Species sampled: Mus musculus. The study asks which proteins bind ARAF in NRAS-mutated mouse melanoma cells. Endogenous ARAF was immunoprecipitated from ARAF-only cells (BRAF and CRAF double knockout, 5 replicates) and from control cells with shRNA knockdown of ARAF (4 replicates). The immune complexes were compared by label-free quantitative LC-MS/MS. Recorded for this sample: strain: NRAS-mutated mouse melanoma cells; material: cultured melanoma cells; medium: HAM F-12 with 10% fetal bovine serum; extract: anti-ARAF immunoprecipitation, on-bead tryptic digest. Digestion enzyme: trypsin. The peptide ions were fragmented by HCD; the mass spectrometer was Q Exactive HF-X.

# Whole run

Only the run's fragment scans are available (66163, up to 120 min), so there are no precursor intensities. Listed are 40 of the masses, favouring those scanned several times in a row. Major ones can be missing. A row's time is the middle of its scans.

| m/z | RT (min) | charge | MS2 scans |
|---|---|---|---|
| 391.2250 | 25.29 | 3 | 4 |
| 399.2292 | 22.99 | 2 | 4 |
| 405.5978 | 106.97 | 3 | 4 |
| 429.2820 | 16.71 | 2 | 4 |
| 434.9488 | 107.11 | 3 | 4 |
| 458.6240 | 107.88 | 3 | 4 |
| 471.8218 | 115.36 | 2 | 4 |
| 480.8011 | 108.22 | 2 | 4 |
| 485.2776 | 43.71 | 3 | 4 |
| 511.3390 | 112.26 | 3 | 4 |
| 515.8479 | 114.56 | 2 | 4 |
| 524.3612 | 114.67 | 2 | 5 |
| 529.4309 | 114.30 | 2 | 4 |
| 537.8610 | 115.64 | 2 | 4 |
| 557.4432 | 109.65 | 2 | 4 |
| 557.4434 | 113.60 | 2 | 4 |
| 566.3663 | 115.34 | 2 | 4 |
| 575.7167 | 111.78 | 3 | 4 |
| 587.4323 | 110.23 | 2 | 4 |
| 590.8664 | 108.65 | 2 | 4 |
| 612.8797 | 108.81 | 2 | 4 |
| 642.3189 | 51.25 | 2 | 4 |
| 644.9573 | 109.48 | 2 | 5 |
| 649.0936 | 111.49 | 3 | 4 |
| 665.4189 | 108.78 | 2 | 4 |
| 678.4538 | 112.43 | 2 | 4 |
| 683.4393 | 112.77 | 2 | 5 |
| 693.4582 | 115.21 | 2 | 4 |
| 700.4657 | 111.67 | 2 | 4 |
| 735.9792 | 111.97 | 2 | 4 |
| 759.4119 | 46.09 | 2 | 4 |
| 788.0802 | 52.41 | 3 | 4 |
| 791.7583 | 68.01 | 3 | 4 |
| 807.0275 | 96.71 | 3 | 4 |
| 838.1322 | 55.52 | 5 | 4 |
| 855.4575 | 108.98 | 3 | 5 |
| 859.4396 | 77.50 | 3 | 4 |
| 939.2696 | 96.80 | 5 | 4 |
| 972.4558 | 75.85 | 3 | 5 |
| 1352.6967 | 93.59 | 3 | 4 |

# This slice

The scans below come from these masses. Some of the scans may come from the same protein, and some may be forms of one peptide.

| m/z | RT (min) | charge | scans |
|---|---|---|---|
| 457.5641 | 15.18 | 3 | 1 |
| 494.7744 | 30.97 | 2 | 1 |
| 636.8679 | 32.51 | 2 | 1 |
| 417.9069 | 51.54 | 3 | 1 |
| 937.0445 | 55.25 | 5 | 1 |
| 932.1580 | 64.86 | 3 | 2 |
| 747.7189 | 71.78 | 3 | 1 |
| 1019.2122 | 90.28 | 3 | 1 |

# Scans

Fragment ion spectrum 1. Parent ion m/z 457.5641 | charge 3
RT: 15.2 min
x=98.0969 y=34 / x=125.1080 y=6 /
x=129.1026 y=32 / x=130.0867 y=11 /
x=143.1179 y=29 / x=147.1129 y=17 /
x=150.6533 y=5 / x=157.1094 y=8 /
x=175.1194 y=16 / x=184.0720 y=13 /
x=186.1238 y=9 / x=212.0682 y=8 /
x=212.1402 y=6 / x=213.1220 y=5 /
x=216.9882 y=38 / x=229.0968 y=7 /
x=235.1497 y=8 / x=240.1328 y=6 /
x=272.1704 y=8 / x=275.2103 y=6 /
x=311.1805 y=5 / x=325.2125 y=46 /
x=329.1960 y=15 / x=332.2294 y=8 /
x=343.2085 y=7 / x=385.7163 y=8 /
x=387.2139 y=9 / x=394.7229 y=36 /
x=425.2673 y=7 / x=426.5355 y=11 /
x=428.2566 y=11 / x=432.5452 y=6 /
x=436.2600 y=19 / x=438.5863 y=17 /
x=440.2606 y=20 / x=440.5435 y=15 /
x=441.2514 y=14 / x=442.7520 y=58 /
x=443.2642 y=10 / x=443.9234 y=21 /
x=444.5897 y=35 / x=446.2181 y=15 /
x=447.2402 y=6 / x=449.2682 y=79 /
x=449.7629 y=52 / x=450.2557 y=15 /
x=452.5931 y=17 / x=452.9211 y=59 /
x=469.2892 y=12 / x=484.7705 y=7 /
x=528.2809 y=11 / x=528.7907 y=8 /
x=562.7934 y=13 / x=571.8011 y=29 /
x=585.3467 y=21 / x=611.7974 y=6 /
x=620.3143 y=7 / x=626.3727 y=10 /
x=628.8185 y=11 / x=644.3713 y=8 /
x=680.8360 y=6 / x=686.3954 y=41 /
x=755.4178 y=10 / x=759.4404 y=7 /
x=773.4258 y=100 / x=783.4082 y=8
Rank 1: NNSSVERDHGKK
P(correct): 90%
Other possibilities: nothing close
Protein: CDKN2A-interacting protein (Cdkn2aip, Q8BI72)
Matched peaks: 129.1026: y_1-18, 571.8011: y_10^2, 147.1129: y_1, 562.7934: y_10-18^2, 469.2892: y_4, 130.0867: y_1-17, 528.2809: y_9^2, 628.8185: y_11^2, 212.0682: b_2-17, 235.1497: y_4^2, 332.2294: y_3, 484.7705: y_8^2, 229.0968: b_2, 620.3143: y_11-17^2, 275.2103: y_2

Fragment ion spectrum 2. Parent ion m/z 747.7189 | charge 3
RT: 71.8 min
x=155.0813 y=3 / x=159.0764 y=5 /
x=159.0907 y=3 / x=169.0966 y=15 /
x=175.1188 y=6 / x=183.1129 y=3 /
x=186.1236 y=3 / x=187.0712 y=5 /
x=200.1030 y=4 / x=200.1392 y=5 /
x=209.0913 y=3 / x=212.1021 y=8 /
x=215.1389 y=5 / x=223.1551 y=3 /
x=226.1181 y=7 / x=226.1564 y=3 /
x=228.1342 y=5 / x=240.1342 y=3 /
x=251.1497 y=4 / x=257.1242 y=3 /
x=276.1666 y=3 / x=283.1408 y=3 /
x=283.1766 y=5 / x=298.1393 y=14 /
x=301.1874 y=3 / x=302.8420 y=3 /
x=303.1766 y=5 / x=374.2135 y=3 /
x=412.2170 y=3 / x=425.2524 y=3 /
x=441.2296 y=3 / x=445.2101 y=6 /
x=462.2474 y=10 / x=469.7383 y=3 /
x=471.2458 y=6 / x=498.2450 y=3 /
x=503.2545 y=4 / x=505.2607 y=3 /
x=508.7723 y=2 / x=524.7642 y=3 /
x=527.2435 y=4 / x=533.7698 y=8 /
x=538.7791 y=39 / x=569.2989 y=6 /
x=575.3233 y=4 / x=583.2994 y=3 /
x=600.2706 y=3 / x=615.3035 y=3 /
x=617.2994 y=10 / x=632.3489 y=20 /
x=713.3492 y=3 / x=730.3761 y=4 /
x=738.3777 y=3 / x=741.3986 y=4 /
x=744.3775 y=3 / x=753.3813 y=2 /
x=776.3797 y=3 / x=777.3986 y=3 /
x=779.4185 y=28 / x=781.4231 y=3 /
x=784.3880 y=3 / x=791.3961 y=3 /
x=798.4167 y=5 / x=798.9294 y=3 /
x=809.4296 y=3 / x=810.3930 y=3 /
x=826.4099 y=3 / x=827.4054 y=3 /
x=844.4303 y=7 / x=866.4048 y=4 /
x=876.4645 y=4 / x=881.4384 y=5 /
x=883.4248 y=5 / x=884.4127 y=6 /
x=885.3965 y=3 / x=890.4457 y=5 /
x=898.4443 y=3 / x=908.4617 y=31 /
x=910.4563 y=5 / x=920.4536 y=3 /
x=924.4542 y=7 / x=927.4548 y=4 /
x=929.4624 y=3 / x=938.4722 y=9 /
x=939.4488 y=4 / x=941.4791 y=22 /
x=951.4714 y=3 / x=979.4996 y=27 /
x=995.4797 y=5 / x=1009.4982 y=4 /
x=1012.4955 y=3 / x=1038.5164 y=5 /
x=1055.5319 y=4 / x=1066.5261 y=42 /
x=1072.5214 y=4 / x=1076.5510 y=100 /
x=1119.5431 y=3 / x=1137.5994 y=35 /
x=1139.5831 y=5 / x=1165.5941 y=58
Rank 1: AGGPGLERAEAGVPAEFGIWTR
P(correct): 99%
Other possibilities: nothing close
Protein: a variant or close relative of Filamin-A (Flna, Q8BTM8)
Matched peaks: 1076.5510: y_9, 1165.5941: b_13, 1066.5261: b_12, 538.7791: y_9^2, 1137.5994: a_13, 908.4617: y_7, 779.4185: y_6, 979.4996: y_8, 632.3489: y_5, 169.0966: int(PA), 298.1393: int(PAE), 462.2474: y_3, 938.4722: b_10, 533.7698: b_12^2, 212.1021: int(GGP), 175.1188: y_1, 445.2101: int(PAEF), 881.4384: b_19-18^2, 228.1342: int(AGV), 890.4457: b_19^2, 575.3233: y_4, 1009.4982: b_11, 524.7642: b_12-18^2, 155.0813: int(GP), 283.1408: b_4, 276.1666: y_2, 738.3777: b_8, 809.4296: b_9, 505.2607: b_11^2, 920.4536: b_10-18, 159.0907: immonium W, 583.2994: b_13^2, 469.7383: b_10^2

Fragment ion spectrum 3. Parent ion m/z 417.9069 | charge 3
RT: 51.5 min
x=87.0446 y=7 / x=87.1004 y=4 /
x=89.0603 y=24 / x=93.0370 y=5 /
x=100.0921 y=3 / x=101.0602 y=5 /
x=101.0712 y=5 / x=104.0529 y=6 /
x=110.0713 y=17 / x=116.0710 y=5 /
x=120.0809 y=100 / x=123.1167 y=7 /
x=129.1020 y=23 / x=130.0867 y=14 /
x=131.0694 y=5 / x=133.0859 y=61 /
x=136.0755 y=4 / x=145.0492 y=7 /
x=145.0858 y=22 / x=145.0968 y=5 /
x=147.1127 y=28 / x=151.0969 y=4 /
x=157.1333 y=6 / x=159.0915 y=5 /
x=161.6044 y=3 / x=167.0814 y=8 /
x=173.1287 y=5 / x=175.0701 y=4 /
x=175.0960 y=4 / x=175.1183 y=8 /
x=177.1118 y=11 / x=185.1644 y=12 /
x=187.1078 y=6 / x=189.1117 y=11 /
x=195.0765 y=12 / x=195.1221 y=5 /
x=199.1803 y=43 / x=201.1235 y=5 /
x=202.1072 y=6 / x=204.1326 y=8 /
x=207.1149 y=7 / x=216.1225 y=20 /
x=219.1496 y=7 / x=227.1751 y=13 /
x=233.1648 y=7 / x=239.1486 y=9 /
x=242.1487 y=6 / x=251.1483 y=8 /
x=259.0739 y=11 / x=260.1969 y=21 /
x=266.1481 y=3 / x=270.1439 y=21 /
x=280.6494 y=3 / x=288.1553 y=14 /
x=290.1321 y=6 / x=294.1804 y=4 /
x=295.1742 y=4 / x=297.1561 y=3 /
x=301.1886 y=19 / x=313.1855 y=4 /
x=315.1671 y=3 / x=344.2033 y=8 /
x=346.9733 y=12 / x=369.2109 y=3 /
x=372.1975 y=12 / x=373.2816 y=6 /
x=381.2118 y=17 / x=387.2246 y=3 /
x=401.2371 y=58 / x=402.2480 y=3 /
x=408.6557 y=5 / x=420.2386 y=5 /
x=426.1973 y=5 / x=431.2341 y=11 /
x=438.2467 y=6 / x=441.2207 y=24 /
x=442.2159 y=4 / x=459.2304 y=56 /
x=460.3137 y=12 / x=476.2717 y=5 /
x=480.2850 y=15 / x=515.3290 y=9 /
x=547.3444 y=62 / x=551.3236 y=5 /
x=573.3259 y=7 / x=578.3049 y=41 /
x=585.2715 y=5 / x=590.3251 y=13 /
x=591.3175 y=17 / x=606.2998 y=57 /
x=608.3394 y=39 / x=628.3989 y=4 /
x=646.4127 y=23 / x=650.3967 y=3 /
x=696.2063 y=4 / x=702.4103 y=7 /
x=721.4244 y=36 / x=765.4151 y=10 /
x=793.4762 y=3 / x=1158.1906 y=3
Rank 1: RGSASFVSSLLK
P(correct): 99%
Other possibilities: nothing close
Protein: CDKN2A-interacting protein (Cdkn2aip, Q8BI72)
Matched peaks: 120.0809: immonium F, 547.3444: y_5, 401.2371: int(SSLL), 606.2998: b_6, 459.2304: b_5, 578.3049: a_6, 147.1127: y_1, 441.2207: b_5-18, 646.4127: y_6, 129.1020: y_1-18, 260.1969: y_2, 270.1439: int(SSL-18), 130.0867: y_1-17, 288.1553: int(SSL), 372.1975: b_4, 460.3137: y_4, 431.2341: a_5, 344.2033: a_4, 373.2816: y_3, 628.3989: y_6-18, 793.4762: y_7, 387.2246: int(VSSL)
Probably mixed in: ILQVSFK, charge 2, m/z 417.76; its peaks: 227.1751: b_2, 294.1804: y_2, 381.2118: y_3, 480.2850: y_4, 608.3394: y_5, 721.4244: y_6

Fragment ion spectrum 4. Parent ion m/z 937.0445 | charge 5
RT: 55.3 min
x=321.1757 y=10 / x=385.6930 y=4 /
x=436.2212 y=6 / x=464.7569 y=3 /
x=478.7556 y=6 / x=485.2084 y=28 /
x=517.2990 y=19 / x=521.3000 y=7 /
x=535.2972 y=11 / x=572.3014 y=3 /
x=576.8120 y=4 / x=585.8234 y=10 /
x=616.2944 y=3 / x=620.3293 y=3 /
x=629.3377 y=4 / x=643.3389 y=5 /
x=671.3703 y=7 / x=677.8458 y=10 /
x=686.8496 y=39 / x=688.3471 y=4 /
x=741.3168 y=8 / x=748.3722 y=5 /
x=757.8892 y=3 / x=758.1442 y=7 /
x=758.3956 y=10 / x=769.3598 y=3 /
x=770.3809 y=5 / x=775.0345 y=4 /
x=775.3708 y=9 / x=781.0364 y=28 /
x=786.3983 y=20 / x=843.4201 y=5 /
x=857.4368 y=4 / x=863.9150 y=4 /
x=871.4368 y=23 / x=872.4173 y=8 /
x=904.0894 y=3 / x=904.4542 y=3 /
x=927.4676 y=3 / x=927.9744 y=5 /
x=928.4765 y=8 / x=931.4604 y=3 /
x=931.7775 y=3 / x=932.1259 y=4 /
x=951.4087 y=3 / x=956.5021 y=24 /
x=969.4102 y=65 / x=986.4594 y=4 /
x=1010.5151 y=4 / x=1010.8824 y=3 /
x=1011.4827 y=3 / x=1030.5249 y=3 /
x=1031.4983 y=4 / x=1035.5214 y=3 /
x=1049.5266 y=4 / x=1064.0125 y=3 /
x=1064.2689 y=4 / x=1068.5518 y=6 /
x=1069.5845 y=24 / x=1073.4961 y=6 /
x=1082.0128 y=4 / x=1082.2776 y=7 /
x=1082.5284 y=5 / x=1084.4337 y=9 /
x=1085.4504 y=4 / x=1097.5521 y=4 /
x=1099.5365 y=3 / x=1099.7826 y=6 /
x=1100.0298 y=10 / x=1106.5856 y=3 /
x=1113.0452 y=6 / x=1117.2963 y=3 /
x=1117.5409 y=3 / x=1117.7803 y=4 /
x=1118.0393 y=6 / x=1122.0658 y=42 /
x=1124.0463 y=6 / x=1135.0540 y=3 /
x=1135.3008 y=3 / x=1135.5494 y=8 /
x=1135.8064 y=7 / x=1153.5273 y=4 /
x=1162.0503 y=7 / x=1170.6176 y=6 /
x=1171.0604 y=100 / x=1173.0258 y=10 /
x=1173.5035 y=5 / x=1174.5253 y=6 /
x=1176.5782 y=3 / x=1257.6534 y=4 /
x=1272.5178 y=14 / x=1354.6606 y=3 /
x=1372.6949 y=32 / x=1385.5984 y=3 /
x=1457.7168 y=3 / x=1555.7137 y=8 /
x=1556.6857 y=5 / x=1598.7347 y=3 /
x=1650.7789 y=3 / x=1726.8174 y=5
Rank 1: not identified

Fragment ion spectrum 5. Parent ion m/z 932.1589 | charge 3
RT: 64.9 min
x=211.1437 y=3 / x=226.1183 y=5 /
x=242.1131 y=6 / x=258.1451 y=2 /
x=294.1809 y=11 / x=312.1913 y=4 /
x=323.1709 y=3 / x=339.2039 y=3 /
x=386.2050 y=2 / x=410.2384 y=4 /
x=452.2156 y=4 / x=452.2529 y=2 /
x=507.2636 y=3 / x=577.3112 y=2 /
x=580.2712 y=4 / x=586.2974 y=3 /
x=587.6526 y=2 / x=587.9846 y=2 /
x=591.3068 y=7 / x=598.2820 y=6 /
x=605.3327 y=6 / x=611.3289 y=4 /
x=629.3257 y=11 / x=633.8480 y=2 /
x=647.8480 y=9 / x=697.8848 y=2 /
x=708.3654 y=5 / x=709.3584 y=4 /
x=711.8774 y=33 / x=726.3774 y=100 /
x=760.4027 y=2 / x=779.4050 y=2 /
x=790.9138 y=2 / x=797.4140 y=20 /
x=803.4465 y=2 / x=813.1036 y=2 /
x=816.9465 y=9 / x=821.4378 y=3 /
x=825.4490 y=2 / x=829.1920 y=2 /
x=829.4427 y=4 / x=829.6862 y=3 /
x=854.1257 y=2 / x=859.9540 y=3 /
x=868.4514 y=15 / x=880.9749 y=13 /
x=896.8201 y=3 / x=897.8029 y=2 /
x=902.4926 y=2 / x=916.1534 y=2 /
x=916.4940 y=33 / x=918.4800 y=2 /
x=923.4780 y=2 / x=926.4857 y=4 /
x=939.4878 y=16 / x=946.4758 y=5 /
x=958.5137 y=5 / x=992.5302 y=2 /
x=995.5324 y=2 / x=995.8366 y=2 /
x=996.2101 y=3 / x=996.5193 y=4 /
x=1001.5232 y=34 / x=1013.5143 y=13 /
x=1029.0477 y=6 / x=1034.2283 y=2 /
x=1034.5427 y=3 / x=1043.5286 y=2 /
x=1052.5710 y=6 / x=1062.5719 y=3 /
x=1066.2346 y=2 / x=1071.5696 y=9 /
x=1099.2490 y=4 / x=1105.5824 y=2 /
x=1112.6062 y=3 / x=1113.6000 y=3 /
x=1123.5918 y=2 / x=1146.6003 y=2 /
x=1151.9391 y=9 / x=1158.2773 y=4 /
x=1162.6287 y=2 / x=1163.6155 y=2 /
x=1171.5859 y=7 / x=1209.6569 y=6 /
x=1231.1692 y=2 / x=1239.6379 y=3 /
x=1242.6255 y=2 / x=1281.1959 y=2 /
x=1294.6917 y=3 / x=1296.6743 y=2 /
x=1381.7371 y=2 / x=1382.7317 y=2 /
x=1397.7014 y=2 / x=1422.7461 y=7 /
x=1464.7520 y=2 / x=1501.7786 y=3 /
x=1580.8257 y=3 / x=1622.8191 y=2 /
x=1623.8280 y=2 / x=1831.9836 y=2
Rank 1: MALLHSSRILSGM(ox)AAAFHPGLAAAASAR
P(correct): 45%
Other possibilities: nothing close
Protein: Aspartate aminotransferase, mitochondrial (Got2, P05202), if the peptide is right
Matched peaks: 1209.6569: b_11, 605.3327: b_11^2, 1239.6379: y_13, 633.8480: b_12^2, 1296.6743: y_26^2, 1464.7520: y_16-64, 386.2050: y_4-18

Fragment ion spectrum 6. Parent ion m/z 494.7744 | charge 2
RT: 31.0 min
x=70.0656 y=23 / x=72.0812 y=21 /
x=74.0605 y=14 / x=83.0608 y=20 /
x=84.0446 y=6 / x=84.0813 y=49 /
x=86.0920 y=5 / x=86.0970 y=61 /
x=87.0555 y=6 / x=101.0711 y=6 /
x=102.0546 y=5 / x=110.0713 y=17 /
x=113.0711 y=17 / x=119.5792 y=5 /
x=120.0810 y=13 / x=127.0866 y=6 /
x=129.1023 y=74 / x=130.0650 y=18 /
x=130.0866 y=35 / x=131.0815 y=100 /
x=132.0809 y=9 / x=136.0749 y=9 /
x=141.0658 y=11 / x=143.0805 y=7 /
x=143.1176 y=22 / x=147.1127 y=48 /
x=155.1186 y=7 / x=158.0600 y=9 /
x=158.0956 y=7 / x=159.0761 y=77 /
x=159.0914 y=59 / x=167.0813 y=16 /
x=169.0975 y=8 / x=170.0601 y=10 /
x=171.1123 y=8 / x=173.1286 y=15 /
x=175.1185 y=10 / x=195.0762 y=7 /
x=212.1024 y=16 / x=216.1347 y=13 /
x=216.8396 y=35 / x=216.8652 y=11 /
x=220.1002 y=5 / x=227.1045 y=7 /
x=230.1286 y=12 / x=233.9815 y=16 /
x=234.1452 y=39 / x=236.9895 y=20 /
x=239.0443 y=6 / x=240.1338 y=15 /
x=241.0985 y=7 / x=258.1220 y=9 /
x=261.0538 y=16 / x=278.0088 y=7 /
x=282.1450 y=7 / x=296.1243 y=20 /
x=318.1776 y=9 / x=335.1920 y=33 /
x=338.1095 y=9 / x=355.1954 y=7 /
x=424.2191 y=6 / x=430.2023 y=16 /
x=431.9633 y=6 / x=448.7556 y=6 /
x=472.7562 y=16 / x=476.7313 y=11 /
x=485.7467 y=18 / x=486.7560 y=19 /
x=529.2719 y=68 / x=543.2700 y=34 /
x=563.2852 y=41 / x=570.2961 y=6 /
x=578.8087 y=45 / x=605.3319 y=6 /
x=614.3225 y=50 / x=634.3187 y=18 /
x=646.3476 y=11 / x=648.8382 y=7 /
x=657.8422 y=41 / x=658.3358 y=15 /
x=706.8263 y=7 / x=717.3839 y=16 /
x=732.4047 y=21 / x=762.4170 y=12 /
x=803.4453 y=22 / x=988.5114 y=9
Rank 1: TGIANTLGNK
P(correct): 75%
Other possibilities: nothing close
Protein: Phosphatidylinositol 3,4,5-trisphosphate 5-phosphatase 1 (Inpp5d, Q9ES52) (or a close relative), if the peptide is right
Matched peaks: 131.0815: a_2, 159.0761: b_2, 129.1023: y_1-18, 86.0970: immonium L/I, 84.0813: immonium K-17, 147.1127: y_1, 130.0866: y_1-17, 717.3839: y_7, 74.0605: a_1, 141.0658: b_2-18, 646.3476: y_6, 318.1776: y_3, 87.0555: immonium N

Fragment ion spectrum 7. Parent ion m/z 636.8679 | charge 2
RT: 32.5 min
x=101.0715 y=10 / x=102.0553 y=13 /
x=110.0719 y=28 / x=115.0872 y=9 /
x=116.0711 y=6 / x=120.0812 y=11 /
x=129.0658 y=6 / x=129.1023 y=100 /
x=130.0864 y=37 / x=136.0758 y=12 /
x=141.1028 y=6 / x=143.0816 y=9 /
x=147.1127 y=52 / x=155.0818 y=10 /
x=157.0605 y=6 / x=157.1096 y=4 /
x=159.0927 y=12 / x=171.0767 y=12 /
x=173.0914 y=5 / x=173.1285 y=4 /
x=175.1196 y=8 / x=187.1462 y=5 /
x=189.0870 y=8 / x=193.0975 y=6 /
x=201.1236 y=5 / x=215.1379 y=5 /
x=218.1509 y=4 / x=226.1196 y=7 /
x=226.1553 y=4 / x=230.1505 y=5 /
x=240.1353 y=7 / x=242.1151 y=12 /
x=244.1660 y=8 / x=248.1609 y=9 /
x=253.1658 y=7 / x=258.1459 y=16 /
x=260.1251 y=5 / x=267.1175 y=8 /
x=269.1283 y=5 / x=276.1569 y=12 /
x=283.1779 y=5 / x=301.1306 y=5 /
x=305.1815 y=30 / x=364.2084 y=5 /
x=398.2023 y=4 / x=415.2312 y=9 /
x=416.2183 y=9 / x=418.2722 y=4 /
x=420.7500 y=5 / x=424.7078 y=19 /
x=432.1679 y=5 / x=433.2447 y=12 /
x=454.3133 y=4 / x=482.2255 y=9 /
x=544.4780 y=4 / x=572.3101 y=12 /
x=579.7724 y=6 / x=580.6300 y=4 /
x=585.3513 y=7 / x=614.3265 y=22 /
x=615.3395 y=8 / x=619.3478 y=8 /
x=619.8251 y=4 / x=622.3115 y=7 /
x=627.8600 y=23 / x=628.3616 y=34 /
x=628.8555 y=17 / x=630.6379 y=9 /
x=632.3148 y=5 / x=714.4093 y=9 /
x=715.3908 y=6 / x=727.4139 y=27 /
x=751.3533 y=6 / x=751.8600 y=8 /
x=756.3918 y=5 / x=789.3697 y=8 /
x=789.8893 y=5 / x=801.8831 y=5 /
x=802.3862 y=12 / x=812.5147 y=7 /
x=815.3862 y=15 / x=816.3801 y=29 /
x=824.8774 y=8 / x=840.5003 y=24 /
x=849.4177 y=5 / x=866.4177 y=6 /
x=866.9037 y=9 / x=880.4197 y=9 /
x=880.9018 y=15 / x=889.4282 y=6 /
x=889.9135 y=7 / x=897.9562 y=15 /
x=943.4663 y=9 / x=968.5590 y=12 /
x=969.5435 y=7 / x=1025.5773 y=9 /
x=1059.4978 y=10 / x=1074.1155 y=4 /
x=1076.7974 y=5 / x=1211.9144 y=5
Rank 1: RQTVELLQGTK
P(correct): 99%
Other possibilities: nothing close
Protein: Protein bicaudal C homolog 1 (Bicc1, Q99MQ1)
Matched peaks: 129.1023: y_1-18, 147.1127: y_1, 130.0864: y_1-17, 628.3616: precursor-17^2, 305.1815: y_3, 727.4139: b_6, 840.5003: b_7, 627.8600: precursor-18^2, 614.3265: b_5, 102.0553: immonium E, 968.5590: b_8, 433.2447: y_4, 101.0715: immonium Q, 415.2312: y_4-18, 248.1609: y_2, 416.2183: y_4-17, 1025.5773: b_9, 420.7500: b_7^2, 230.1505: y_2-18, 364.2084: b_6^2

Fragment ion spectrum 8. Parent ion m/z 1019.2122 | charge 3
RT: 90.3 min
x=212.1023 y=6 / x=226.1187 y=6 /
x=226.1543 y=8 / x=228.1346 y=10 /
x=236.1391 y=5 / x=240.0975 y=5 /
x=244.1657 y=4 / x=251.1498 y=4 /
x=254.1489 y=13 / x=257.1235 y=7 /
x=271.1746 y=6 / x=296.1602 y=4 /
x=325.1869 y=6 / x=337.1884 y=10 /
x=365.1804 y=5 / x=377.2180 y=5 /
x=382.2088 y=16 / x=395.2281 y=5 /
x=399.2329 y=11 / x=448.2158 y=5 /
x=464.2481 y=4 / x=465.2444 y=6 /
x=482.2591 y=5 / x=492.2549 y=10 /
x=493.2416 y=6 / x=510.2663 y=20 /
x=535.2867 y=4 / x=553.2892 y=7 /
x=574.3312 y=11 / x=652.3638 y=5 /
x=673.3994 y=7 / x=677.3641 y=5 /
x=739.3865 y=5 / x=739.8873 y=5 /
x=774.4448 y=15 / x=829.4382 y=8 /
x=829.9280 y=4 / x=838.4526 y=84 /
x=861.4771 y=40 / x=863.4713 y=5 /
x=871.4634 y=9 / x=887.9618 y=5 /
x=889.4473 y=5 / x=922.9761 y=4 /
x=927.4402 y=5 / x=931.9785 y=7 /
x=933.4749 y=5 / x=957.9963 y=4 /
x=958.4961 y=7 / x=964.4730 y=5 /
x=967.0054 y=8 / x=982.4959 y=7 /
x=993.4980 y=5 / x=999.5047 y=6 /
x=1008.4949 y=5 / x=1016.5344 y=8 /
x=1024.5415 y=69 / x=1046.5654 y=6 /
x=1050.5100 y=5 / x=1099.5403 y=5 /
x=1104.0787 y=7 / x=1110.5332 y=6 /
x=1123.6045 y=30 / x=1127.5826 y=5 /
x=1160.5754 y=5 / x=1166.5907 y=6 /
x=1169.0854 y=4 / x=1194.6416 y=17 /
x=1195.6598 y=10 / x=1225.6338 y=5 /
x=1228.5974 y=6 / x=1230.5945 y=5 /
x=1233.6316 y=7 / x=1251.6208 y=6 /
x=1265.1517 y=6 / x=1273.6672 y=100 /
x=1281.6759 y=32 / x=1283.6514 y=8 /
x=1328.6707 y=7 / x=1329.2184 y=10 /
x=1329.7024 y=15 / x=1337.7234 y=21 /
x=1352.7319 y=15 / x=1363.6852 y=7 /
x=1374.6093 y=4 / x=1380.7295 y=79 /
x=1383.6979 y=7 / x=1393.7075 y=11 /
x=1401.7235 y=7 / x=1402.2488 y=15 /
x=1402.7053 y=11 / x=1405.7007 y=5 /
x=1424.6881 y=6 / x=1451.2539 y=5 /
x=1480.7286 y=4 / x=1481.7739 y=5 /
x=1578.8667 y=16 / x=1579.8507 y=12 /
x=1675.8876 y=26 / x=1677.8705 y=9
Rank 1: GPVQQPLEDRLFPPTVSAVYSTVTQVAR
P(correct): 99%
Other possibilities: nothing close
Protein: Eukaryotic translation initiation factor 4 gamma, 3 (Eif4g3, A0AAA9WW03)
Matched peaks: 1273.6672: y_23^2, 838.4526: b_15^2, 1380.7295: b_12, 1024.5415: y_9, 861.4771: y_8, 1281.6759: y_12, 1123.6045: y_10, 1675.8876: b_15, 1337.7234: y_24^2, 510.2663: b_5, 1194.6416: y_11, 382.2088: b_4, 1578.8667: y_15, 774.4448: y_7, 1352.7319: a_12, 254.1489: b_3, 574.3312: y_5, 1329.2184: y_24-17^2, 228.1346: int(VQ), 492.2549: b_5-18, 829.4382: b_15-18^2, 1283.6514: b_24-17^2, 967.0054: b_18^2, 226.1543: a_3, 1016.5344: b_19^2, 1401.7235: y_25^2, 673.3994: y_6, 257.1235: int(QQ), 1363.6852: b_12-17, 1104.0787: y_20^2, 958.4961: b_18-17^2, 1046.5654: y_19^2, 493.2416: b_5-17, 226.1187: int(QP), 325.1869: int(PVQ), 1265.1517: y_23-17^2, 482.2591: int(PPTVS), 1481.7739: y_14, 365.1804: b_4-17, 395.2281: int(PPTV), 887.9618: b_16^2, 739.8873: b_13^2 iso1, 1451.2539: y_26^2, 964.4730: b_9, 236.1391: b_3-18, 739.3865: b_13^2, 829.9280: b_15-17^2, 922.9761: b_17-17^2, 296.1602: int(PPT), 957.9963: b_18-18^2

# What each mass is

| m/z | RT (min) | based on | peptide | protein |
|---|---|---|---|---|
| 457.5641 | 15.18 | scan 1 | NNSSVERDHGKK | Cdkn2aip |
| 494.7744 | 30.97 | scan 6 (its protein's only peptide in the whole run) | TGIANTLGNK (uncertain) | Inpp5d (or a close relative), if the peptide is right (rests on one peptide) |
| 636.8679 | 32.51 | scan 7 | RQTVELLQGTK | Bicc1 |
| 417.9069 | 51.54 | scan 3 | RGSASFVSSLLK | Cdkn2aip |
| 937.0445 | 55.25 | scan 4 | unassigned | - |
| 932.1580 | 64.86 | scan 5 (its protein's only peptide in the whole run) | MALLHSSRILSGM(ox)AAAFHPGLAAAASAR (only a guess) | Got2, if the peptide is right (rests on one peptide) |
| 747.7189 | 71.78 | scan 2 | AGGPGLERAEAGVPAEFGIWTR | a variant or close relative of Flna |
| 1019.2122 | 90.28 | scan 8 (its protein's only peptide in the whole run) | GPVQQPLEDRLFPPTVSAVYSTVTQVAR | Eif4g3 (rests on one peptide) |

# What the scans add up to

- Scans 1 and 3: 2 peptides of CDKN2A-interacting protein (Cdkn2aip, Q8BI72). These scans cover residues 143-154 and 232-243 of its 563 residues.